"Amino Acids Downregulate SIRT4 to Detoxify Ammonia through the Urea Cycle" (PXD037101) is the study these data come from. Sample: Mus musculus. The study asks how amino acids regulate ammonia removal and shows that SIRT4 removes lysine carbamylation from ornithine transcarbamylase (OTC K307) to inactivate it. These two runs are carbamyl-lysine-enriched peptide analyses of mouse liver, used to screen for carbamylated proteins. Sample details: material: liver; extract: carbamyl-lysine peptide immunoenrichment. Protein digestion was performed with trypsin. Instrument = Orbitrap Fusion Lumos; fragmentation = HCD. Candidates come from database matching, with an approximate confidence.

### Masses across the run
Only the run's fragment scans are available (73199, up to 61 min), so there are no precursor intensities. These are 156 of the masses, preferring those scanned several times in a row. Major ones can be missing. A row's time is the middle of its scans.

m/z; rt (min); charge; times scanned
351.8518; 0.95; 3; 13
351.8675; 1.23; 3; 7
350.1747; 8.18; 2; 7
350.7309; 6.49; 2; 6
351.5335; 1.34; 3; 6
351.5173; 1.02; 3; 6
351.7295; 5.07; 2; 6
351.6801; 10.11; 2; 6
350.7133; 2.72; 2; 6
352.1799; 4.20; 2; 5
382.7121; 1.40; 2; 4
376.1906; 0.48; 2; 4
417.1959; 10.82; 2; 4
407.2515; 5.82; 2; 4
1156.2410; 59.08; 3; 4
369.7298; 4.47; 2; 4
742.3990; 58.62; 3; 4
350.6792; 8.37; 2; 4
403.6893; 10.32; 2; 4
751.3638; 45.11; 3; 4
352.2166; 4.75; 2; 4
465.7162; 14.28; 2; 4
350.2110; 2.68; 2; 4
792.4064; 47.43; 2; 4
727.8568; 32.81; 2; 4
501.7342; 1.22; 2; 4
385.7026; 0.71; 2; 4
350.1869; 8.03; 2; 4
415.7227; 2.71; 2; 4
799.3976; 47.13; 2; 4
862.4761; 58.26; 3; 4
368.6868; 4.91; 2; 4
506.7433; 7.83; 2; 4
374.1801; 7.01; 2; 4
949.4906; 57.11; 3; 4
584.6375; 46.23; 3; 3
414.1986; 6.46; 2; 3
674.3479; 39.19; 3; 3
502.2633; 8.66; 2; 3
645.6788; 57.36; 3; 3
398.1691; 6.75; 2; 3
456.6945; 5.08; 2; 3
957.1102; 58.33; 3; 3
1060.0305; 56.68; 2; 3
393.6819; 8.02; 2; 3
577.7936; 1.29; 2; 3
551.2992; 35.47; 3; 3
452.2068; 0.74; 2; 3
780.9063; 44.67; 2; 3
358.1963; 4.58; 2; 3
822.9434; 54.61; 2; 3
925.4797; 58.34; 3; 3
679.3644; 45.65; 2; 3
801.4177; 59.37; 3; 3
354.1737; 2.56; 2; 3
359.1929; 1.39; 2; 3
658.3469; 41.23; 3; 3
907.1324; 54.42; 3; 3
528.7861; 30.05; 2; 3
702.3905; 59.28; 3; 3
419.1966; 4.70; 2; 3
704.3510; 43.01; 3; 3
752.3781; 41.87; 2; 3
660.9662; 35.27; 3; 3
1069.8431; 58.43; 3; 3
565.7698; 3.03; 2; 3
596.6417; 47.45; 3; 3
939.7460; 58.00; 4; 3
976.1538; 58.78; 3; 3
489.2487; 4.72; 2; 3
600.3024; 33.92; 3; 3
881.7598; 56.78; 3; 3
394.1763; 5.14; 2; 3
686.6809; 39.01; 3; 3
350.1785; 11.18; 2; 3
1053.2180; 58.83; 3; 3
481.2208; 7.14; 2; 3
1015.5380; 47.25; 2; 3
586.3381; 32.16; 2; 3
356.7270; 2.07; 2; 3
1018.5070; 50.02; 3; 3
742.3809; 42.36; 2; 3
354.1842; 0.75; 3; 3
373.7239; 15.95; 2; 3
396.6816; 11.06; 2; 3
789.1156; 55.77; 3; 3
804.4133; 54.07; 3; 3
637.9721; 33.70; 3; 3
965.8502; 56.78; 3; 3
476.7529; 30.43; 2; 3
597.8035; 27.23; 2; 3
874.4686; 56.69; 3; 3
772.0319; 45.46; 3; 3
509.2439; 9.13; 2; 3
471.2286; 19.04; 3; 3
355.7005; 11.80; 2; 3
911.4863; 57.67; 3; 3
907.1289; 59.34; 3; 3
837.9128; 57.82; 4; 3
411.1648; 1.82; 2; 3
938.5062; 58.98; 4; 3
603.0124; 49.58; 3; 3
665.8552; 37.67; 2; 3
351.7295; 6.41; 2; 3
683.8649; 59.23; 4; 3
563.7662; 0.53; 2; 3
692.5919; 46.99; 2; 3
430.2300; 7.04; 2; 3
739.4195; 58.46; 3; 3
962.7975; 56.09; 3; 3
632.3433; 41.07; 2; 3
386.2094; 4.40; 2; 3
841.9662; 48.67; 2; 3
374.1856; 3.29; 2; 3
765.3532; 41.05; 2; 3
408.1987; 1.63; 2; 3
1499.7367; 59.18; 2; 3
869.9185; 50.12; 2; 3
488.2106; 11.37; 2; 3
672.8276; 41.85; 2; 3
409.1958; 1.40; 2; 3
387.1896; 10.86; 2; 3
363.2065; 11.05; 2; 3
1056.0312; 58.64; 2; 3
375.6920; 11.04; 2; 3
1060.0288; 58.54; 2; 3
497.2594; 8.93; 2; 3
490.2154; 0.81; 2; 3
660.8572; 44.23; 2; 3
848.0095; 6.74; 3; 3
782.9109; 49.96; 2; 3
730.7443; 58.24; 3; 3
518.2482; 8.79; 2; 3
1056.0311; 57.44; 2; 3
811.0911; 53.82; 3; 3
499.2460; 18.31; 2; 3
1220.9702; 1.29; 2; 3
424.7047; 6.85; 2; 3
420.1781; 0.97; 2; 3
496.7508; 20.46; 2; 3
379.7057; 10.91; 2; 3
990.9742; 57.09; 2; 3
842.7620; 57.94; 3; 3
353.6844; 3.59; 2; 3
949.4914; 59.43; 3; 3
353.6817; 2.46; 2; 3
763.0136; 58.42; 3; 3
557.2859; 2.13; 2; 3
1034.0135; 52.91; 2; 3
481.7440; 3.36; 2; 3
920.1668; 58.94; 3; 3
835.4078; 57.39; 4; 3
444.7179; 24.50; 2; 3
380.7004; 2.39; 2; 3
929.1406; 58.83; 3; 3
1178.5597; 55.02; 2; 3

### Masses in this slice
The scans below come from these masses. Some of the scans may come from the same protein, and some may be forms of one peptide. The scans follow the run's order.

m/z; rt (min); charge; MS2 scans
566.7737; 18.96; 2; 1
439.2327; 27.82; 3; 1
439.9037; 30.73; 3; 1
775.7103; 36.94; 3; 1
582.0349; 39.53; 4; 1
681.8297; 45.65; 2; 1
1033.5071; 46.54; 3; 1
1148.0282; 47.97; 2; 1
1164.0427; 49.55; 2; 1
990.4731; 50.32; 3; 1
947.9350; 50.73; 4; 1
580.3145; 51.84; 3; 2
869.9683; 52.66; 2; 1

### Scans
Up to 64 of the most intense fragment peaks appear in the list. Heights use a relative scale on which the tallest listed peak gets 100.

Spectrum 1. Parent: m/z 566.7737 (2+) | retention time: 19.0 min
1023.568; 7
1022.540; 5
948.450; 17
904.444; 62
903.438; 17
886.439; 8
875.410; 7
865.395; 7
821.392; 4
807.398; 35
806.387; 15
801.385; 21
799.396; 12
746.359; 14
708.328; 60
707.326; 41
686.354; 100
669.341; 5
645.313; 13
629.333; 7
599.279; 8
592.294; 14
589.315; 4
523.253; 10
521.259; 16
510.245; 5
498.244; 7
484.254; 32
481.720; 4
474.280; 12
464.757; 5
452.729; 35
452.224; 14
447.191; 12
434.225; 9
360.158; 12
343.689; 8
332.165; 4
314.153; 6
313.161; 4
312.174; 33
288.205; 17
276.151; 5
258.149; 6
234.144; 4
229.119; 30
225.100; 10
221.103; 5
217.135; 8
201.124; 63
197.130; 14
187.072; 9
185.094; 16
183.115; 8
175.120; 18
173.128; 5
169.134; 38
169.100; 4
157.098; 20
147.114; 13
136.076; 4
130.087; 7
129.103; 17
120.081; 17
Best candidate: SPFDPDNK(cam)R (prob. 0.75)
From: Sarcosine dehydrogenase, mitochondrial (Sardh, Q99LB7), if the peptide is right
Interpreted peaks: 120.081 = F immonium | 157.098 = a2 | 175.120 = y1 | 185.094 = b2 | 314.153 = b3-H2O | 332.165 = b3 | 343.689 = y5^2 | 360.158 = int(PFD) | 447.191 = b4 | 474.280 = y3 | 523.253 = y8^2 | 589.315 = y4 | 669.341 = y5-NH3 | 686.354 = y5 | 801.385 = y6 | 948.450 = y7

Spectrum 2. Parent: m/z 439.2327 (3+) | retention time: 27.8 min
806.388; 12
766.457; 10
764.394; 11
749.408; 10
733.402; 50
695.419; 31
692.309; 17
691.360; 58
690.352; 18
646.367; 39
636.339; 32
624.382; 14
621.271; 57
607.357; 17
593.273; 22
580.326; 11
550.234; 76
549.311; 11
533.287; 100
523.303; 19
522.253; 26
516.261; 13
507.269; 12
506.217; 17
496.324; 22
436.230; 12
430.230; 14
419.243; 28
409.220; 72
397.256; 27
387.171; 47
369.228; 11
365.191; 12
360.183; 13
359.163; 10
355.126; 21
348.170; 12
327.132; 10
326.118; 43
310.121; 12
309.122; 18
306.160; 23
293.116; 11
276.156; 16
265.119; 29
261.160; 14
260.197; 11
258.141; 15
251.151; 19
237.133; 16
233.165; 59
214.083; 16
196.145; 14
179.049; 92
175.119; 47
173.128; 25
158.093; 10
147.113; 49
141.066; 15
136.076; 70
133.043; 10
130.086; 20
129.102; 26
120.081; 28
Best candidate: M(ox)GVT(-h2o)YAAQVHLK (prob. 0.80)
From: Sarcosine dehydrogenase, mitochondrial (Sardh, Q99LB7), if the peptide is right
Interpreted peaks: 129.102 = y1-H2O | 130.086 = y1-NH3 | 136.076 = Y immonium | 141.066 = b2-CH4SO | 147.113 = y1 | 260.197 = y2 | 365.191 = int(QVH) | 387.171 = b4 | 397.256 = y3 | 436.230 = int(AQVH) | 496.324 = y4 | 550.234 = b5 | 593.273 = a6 | 607.357 = y5-NH3 | 621.271 = b6 | 624.382 = y5 | 692.309 = b7 | 695.419 = y6 | 766.457 = y7

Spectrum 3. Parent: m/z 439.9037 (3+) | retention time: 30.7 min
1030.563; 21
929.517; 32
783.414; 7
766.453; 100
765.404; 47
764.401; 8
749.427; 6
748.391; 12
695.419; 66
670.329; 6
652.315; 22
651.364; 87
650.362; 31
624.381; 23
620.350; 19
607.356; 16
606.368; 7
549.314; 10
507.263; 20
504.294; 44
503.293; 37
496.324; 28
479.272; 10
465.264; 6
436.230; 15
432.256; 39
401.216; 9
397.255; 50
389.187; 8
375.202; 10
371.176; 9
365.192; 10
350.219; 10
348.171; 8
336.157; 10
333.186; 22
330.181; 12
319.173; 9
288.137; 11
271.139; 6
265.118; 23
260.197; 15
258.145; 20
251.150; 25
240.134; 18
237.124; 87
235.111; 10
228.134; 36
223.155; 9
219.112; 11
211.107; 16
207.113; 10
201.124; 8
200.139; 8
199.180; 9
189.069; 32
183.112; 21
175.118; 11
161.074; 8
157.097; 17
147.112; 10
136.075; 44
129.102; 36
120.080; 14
Best candidate: MGVTYAAQVHLK (prob. 0.99)
From: Sarcosine dehydrogenase, mitochondrial (Sardh, Q99LB7)
Interpreted peaks: 129.102 = y1-H2O | 136.075 = Y immonium | 147.112 = y1 | 161.074 = a2 | 189.069 = b2 | 240.134 = int(GVT-H2O) | 258.145 = int(GVT) | 260.197 = y2 | 271.139 = int(AAQ) | 288.137 = b3 | 336.157 = int(TYA) | 350.219 = int(VHL) | 365.192 = int(QVH) | 371.176 = b4-H2O | 389.187 = b4 | 397.255 = y3 | 436.230 = int(AQVH) | 465.264 = y8^2 | 496.324 = y4 | 607.356 = y5-NH3 | 624.381 = y5 | 695.419 = y6 | 749.427 = y7-NH3 | 766.453 = y7 | 929.517 = y8 | 1030.563 = y9
Probably co-isolated: LNFAVASR/2 at m/z 439.25, with 175.118 = y1 | 228.134 = b2 | 333.186 = y3 | 375.202 = b3 | 432.256 = y4 | 503.293 = y5 | 650.362 = y6 | 764.401 = y7

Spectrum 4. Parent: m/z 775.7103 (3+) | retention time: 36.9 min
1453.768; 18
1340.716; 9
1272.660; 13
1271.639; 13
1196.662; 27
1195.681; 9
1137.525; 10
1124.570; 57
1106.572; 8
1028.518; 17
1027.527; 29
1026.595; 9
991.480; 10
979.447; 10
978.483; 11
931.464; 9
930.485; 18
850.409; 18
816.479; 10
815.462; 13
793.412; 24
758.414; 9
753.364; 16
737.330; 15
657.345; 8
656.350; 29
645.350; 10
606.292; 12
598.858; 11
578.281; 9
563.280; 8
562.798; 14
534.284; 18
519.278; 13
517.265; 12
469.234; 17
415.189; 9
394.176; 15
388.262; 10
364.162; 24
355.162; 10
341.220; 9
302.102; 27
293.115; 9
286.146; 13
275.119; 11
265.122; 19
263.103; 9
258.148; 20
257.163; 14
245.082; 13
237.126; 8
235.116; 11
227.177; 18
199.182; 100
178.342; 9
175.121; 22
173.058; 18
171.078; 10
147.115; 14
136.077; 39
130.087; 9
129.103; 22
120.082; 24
Best candidate: LLGDEYTFDFPPHHHMIQK (prob. 0.99)
From: Sarcosine dehydrogenase, mitochondrial (Sardh, Q99LB7)
Interpreted peaks: 120.082 = F immonium | 129.103 = y1-H2O | 130.087 = y1-NH3 | 136.077 = Y immonium | 147.115 = y1 | 199.182 = a2 | 227.177 = b2 | 257.163 = y2-H2O | 258.148 = y2-NH3 | 302.102 = int(GDE) | 388.262 = y3 | 469.234 = int(PPHH) | 562.798 = y9^2 | 606.292 = int(PPHHH) | 656.350 = y5 | 737.330 = int(PPHHHM) | 753.364 = int(PHHHMI) | 793.412 = y6 | 930.485 = y7 | 1027.527 = y8 | 1124.570 = y9 | 1271.639 = y10

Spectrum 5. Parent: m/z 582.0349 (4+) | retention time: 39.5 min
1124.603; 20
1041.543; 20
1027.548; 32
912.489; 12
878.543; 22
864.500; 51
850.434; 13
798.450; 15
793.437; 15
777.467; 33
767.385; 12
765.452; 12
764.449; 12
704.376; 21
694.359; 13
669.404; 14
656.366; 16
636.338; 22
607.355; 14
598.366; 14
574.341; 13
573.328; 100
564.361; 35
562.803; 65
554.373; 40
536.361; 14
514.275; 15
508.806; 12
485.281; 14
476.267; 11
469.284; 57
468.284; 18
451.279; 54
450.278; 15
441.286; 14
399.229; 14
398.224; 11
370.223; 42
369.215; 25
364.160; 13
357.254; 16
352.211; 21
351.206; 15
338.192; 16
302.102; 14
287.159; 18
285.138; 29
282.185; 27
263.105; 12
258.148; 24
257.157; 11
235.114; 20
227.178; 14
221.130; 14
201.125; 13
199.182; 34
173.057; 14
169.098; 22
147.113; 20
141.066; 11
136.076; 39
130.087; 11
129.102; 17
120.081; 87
The same neutral mass as scan 4, at another charge, but 3 min later. The peaks in common include scan 4's b2, y1, y8 and y9^2.
Best candidate: LLGDEYTFDFPPHHHMIQK (prob. 0.90)
From: Sarcosine dehydrogenase, mitochondrial (Sardh, Q99LB7)
Interpreted peaks: 120.081 = F immonium | 129.102 = y1-H2O | 130.087 = y1-NH3 | 136.076 = Y immonium | 147.113 = y1 | 199.182 = a2 | 227.178 = b2 | 258.148 = y2-NH3 | 302.102 = int(GDE) | 399.229 = b4 | 514.275 = y8^2 | 562.803 = y9^2 | 636.338 = y10^2 | 656.366 = y5 | 767.385 = y12^2 | 793.437 = y6 | 1027.548 = y8 | 1124.603 = y9

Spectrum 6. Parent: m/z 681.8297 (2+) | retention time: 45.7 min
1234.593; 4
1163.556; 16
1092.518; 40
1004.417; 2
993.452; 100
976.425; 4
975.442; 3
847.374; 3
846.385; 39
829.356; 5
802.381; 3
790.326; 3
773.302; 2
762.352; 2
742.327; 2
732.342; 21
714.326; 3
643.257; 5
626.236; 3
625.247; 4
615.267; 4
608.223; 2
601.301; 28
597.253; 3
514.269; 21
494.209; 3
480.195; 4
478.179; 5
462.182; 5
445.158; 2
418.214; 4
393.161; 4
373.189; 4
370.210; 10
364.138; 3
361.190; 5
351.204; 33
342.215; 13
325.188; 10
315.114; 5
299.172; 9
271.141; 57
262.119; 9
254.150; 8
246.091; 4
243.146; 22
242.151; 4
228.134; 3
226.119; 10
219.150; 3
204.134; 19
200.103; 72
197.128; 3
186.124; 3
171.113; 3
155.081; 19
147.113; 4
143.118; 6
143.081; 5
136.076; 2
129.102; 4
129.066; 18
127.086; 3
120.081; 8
Best candidate: GAAAVFNMSYFGK (prob. 0.99)
From: Sarcosine dehydrogenase, mitochondrial (Sardh, Q99LB7)
Interpreted peaks: 120.081 = F immonium | 129.066 = b2 | 129.102 = y1-H2O | 136.076 = Y immonium | 143.081 = int(AA) | 143.118 = int(AV-CO) | 147.113 = y1 | 171.113 = int(AV) | 186.124 = y2-H2O | 200.103 = b3 | 204.134 = y2 | 242.151 = int(AAV) | 243.146 = a4 | 246.091 = int(NM) | 262.119 = int(FN) | 271.141 = b4 | 342.215 = a5 | 351.204 = y3 | 361.190 = int(VFN) | 370.210 = b5 | 393.161 = int(FNM) | 480.195 = int(FNMS) | 514.269 = y4 | 601.301 = y5 | 714.326 = y6-H2O | 732.342 = y6 | 762.352 = b8 | 829.356 = y7-NH3 | 846.385 = y7 | 975.442 = y8-H2O | 976.425 = y8-NH3 | 993.452 = y8 | 1092.518 = y9 | 1163.556 = y10 | 1234.593 = y11

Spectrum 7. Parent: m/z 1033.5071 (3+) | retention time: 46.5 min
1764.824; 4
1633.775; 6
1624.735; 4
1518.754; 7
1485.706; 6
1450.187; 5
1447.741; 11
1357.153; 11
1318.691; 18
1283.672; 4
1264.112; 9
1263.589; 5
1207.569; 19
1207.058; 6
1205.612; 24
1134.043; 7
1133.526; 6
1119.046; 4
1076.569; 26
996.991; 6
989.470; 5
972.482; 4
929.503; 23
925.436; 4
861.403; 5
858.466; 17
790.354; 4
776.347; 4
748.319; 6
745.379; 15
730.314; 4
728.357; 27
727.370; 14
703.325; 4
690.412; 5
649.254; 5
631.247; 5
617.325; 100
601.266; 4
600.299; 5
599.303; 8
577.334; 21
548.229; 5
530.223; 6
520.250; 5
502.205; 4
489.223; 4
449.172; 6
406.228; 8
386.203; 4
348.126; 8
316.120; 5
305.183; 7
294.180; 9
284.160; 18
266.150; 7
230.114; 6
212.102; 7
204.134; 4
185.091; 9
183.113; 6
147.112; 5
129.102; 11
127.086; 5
Best candidate: KAADWLFSADVNRPPGSTVYTC(cam)MLNQ(deam)R (prob. 0.25) / KAADWLFSADVNRPPGSTVYTC(cam)MLN(deam)QR (prob. 0.20) / KAADWLFSADVN(deam)RPPGSTVYTC(cam)MLNQR (prob. 0.20) / KAADWLFSADVNRPPGSTVYTC(cam)MLNQR isolated at M+1 (prob. 0.15)
From: Sarcosine dehydrogenase, mitochondrial (Sardh, Q99LB7), if the peptide is right
Interpreted peaks, assuming the first: 127.086 = b3-H2O^2 | 183.113 = b2-NH3 | 185.091 = b4-NH3^2 | 266.150 = y4^2 | 386.203 = b4 | 1134.043 = y20^2 | 1207.569 = y21^2 | 1264.112 = y22^2 | 1357.153 = y23^2 | 1450.187 = y25^2 | 1485.706 = y26^2

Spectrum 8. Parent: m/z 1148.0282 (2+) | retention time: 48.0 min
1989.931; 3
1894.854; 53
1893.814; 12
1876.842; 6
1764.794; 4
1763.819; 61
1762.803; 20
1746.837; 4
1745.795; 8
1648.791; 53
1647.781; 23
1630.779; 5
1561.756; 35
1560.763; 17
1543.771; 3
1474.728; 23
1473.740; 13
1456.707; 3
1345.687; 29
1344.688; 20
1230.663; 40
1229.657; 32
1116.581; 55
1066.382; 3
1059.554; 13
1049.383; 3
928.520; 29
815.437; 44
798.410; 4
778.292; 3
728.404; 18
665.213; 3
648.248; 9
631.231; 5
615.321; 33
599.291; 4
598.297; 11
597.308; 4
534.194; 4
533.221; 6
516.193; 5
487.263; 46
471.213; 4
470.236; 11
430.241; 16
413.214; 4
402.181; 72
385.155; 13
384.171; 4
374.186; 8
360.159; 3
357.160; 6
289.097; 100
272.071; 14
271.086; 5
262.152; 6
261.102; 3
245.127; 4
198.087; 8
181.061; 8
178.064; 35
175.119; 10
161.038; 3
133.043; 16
Best candidate: C(cam)QLMDSSEDLGMLSIQGPASR (prob. 0.99)
From: Sarcosine dehydrogenase, mitochondrial (Sardh, Q99LB7)
Interpreted peaks: 133.043 = a1 | 175.119 = y1 | 245.127 = y2-NH3 | 261.102 = a2 | 262.152 = y2 | 271.086 = b2-H2O | 272.071 = b2-NH3 | 289.097 = b2 | 360.159 = int(LMD) | 374.186 = a3 | 384.171 = b3-H2O | 385.155 = b3-NH3 | 402.181 = b3 | 413.214 = y4-NH3 | 430.241 = y4 | 470.236 = y5-NH3 | 487.263 = y5 | 516.193 = b4-NH3 | 533.221 = b4 | 597.308 = y6-H2O | 598.297 = y6-NH3 | 615.321 = y6 | 648.248 = b5 | 728.404 = y7 | 798.410 = y8-NH3 | 815.437 = y8 | 928.520 = y9 | 1059.554 = y10 | 1066.382 = b9 | 1116.581 = y11 | 1229.657 = y12 | 1230.663 = y12 iso1 | 1344.688 = y13 | 1345.687 = y13 iso1 | 1456.707 = y14-NH3 | 1473.740 = y14 | 1560.763 = y15 | 1630.779 = y16-NH3 | 1745.795 = y17-NH3 | 1876.842 = y18-NH3 | 1989.931 = y19-NH3

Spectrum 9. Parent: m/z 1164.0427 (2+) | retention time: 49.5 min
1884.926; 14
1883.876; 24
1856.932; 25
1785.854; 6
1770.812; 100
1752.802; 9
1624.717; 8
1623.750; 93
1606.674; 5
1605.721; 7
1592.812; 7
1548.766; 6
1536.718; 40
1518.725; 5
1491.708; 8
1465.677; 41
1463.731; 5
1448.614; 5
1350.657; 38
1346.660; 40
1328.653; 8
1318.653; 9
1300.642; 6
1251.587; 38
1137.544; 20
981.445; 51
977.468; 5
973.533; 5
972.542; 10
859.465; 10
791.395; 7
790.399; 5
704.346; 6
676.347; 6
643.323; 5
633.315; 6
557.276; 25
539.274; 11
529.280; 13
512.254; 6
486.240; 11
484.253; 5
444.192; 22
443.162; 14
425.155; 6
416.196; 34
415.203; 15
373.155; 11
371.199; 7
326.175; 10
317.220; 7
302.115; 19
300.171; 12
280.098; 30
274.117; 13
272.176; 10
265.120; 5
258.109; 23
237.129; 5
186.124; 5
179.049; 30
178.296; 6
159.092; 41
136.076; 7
Best candidate: AADWLFSADVNRPPGSTVYTC(cam) (prob. 0.99)
From: Sarcosine dehydrogenase, mitochondrial (Sardh, Q99LB7)
Interpreted peaks: 136.076 = Y immonium | 159.092 = W immonium | 179.049 = y1 | 258.109 = b3 | 265.120 = int(YT) | 272.176 = int(WL-CO) | 280.098 = y2 | 300.171 = int(WL) | 302.115 = int(DW) | 373.155 = int(ADW) | 415.203 = int(DWL) | 416.196 = a4 | 425.155 = y3-H2O | 443.162 = y3 | 444.192 = b4 | 486.240 = int(ADWL) | 529.280 = a5 | 557.276 = b5 | 676.347 = a6 | 704.346 = b6 | 790.399 = b15-H2O^2 | 981.445 = y9 | 1137.544 = y10 | 1251.587 = y11 | 1328.653 = b12-H2O | 1346.660 = b12 | 1350.657 = y12 | 1465.677 = y13 | 1518.725 = y14-H2O | 1536.718 = y14 | 1623.750 = y15 | 1752.802 = y16-H2O | 1770.812 = y16 | 1785.854 = b17 | 1856.932 = a18 | 1884.926 = b18

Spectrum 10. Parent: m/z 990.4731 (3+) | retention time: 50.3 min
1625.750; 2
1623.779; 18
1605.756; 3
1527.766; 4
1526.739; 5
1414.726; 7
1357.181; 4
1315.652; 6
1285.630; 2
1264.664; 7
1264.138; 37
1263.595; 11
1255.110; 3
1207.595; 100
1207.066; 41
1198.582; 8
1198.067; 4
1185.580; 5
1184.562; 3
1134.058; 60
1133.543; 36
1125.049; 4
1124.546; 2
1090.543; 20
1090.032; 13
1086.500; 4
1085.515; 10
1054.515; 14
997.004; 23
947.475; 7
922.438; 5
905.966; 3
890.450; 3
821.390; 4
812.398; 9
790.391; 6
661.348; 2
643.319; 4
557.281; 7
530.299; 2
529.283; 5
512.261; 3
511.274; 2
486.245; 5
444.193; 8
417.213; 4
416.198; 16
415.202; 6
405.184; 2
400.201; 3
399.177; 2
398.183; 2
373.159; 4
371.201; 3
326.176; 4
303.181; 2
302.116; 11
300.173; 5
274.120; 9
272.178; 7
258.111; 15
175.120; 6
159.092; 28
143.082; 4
Against scan 9, this peptide measures about 642.33 Da heavier. The peaks in common include that scan's b3, b4 and b5. Shifted by that mass: that scan's y1 to 821.390 (y6 here), y2 to 922.438 (y7 here), y9 to 1623.779 (y14 here).
Best candidate: AADWLFSADVNRPPGSTVYTC(cam)MLNQR (prob. 0.99)
From: Sarcosine dehydrogenase, mitochondrial (Sardh, Q99LB7)
Interpreted peaks: 143.082 = b2 | 159.092 = W immonium | 175.120 = y1 | 258.111 = b3 | 272.178 = int(WL-CO) | 274.120 = int(DW-CO) | 300.173 = int(WL) | 302.116 = int(DW) | 303.181 = y2 | 400.201 = y3-NH3 | 415.202 = int(DWL) | 416.198 = a4 | 417.213 = y3 | 444.193 = b4 | 529.283 = a5 | 530.299 = y4 | 557.281 = b5 | 643.319 = y10^2 | 661.348 = y5 | 790.391 = b15-H2O^2 | 812.398 = y14^2 | 821.390 = y6 | 890.450 = y15^2 | 922.438 = y7 | 947.475 = y16^2 | 997.004 = y17^2 | 1054.515 = y18^2 | 1085.515 = y8 | 1090.032 = y19^2 | 1090.543 = y19^2 iso1 | 1124.546 = y20-H2O^2 | 1125.049 = y20-NH3^2 | 1133.543 = y20^2 | 1184.562 = y9 | 1198.067 = y21-H2O^2 | 1198.582 = y21-NH3^2 | 1207.066 = y21^2 | 1255.110 = y22-NH3^2 | 1263.595 = y22^2 | 1285.630 = y10 | 1526.739 = y13 | 1605.756 = y14-H2O | 1623.779 = y14

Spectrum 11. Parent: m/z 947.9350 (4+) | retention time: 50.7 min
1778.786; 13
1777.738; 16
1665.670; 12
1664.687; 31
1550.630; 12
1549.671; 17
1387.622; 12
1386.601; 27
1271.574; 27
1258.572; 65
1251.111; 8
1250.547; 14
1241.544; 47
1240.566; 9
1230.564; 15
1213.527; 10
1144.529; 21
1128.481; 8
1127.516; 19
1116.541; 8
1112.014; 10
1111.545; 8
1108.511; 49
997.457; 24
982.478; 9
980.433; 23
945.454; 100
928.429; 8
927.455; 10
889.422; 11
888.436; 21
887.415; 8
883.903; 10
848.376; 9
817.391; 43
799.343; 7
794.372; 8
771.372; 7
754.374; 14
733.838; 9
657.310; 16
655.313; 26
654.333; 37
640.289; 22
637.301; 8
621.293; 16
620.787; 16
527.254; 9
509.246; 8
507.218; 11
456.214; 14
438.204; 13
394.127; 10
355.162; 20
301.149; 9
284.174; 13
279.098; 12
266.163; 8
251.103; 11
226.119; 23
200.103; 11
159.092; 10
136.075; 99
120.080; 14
Best candidate: QGWERPGWFNPQETAQVLDYDYYGAYGNQAHK (prob. 0.90)
From: Sarcosine dehydrogenase, mitochondrial (Sardh, Q99LB7)
Interpreted peaks: 120.080 = F immonium | 136.075 = Y immonium | 159.092 = W immonium | 200.103 = int(AQ) | 226.119 = int(PQ) | 251.103 = int(DY-CO) | 266.163 = y2-H2O | 279.098 = int(DY) | 284.174 = y2 | 301.149 = int(TAQ) | 355.162 = int(PQE) | 620.787 = b10-H2O^2 | 621.293 = b10-H2O^2 iso1 | 637.301 = y6-NH3 | 640.289 = b5-NH3 | 654.333 = y6 | 657.310 = b5 | 733.838 = b12-NH3^2 | 754.374 = b6 | 794.372 = b7-NH3 | 817.391 = y7 | 848.376 = b14-H2O^2 | 883.903 = b15-H2O^2 | 888.436 = y8 | 928.429 = y9-NH3 | 945.454 = y9 | 980.433 = b8-NH3 | 997.457 = b8 | 1108.511 = y10 | 1112.014 = b19-NH3^2 | 1116.541 = a9 | 1127.516 = b9-NH3 | 1144.529 = b9 | 1240.566 = b10-H2O | 1241.544 = b10-NH3 | 1250.547 = b21-H2O^2 | 1258.572 = b10 | 1271.574 = y11 | 1386.601 = y12 | 1387.622 = y24-H2O^2 | 1549.671 = y13 | 1664.687 = y14

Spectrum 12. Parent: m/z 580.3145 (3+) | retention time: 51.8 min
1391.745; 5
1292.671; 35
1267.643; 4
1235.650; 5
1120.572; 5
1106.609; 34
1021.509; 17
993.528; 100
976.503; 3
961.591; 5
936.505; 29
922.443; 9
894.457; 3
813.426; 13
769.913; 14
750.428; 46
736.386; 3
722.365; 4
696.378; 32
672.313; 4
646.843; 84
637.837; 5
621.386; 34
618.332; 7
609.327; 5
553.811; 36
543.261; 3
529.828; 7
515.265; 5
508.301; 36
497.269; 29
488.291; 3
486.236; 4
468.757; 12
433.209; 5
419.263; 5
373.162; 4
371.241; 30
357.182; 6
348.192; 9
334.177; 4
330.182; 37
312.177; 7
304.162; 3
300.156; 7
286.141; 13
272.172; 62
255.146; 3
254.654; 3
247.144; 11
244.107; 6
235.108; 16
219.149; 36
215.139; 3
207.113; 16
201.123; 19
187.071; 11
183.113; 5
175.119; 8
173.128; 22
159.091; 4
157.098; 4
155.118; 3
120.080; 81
Best candidate: LSFVGELGWELHVPR (prob. 0.99)
From: Sarcosine dehydrogenase, mitochondrial (Sardh, Q99LB7)
Interpreted peaks: 120.080 = F immonium | 157.098 = int(VG) | 159.091 = W immonium | 173.128 = a2 | 175.119 = y1 | 183.113 = b2-H2O | 187.071 = int(GE) | 201.123 = b2 | 207.113 = int(SF-CO) | 219.149 = int(FV-CO) | 235.108 = int(SF) | 244.107 = int(GW) | 247.144 = int(FV) | 254.654 = y4^2 | 255.146 = y2-NH3 | 272.172 = y2 | 286.141 = int(VGE) | 300.156 = int(GEL) | 330.182 = b3-H2O | 334.177 = int(SFV) | 348.192 = b3 | 371.241 = y3 | 433.209 = int(FVGE) | 468.757 = y7^2 | 486.236 = int(ELGW) | 497.269 = y8^2 | 508.301 = y4 | 553.811 = y9^2 | 609.327 = y10-H2O^2 | 618.332 = y10^2 | 621.386 = y5 | 637.837 = y11-H2O^2 | 646.843 = y11^2 | 696.378 = y12^2 | 750.428 = y6 | 769.913 = y13^2 | 813.426 = y14^2 | 936.505 = y7 | 976.503 = y8-NH3 | 993.528 = y8 | 1106.609 = y9 | 1235.650 = y10 | 1292.671 = y11 | 1391.745 = y12

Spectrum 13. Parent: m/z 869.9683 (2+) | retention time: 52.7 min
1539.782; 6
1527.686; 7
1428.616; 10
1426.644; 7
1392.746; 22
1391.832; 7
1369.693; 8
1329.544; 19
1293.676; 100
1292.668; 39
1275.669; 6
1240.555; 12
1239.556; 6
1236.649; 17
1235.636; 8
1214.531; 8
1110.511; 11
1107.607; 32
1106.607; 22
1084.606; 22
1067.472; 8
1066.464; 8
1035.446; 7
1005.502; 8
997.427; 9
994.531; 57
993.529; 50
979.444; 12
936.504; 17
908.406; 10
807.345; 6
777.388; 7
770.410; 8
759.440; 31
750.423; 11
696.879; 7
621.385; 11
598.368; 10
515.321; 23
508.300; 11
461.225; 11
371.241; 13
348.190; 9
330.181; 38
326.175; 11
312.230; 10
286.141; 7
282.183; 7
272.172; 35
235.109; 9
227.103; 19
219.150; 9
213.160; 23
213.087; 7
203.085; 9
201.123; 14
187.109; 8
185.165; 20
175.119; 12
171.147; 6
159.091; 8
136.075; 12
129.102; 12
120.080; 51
The same neutral mass as scan 12, in a different charge state. Shared peaks include scan 12's y4, y5, y6, y7, y8, y9, y10 and y11.
Best candidate: LSFVGELGWELHVPR (prob. 0.99)
From: Sarcosine dehydrogenase, mitochondrial (Sardh, Q99LB7)
Interpreted peaks: 120.080 = F immonium | 159.091 = W immonium | 175.119 = y1 | 201.123 = b2 | 272.172 = y2 | 286.141 = int(VGE) | 330.181 = b3-H2O | 348.190 = b3 | 371.241 = y3 | 508.300 = y4 | 621.385 = y5 | 750.423 = y6 | 936.504 = y7 | 993.529 = y8 | 994.531 = y8 iso1 | 1106.607 = y9 | 1235.636 = y10 | 1292.668 = y11

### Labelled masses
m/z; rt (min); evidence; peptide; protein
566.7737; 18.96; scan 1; SPFDPDNK(cam)R (uncertain); Sardh, if the peptide is right
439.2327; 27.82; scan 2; M(ox)GVT(-h2o)YAAQVHLK (uncertain); Sardh, if the peptide is right
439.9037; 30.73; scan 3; MGVTYAAQVHLK; Sardh
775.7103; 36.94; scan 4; LLGDEYTFDFPPHHHMIQK; Sardh
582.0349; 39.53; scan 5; LLGDEYTFDFPPHHHMIQK; Sardh
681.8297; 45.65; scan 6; GAAAVFNMSYFGK; Sardh
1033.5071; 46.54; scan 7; KAADWLFSADVNRPPGSTVYTC(cam)MLNQ(deam)R (only a guess); Sardh, if the peptide is right
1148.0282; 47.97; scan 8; C(cam)QLMDSSEDLGMLSIQGPASR; Sardh
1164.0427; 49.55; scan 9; AADWLFSADVNRPPGSTVYTC(cam); Sardh
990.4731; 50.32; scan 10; AADWLFSADVNRPPGSTVYTC(cam)MLNQR; Sardh
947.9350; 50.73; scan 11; QGWERPGWFNPQETAQVLDYDYYGAYGNQAHK; Sardh
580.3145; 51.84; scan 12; LSFVGELGWELHVPR; Sardh
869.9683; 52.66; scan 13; LSFVGELGWELHVPR; Sardh

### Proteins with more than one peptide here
- Scans 3, 4, 5, 6, 8, 9, 10, 11, 12 and 13: 8 peptides of Sarcosine dehydrogenase, mitochondrial (Sardh, Q99LB7). These scans cover residues 504-535, 542-560, 567-579, 590-615, 672-692, 728-742 and 894-905 of its 919 residues. Scans 1, 2 and 7 may belong here too.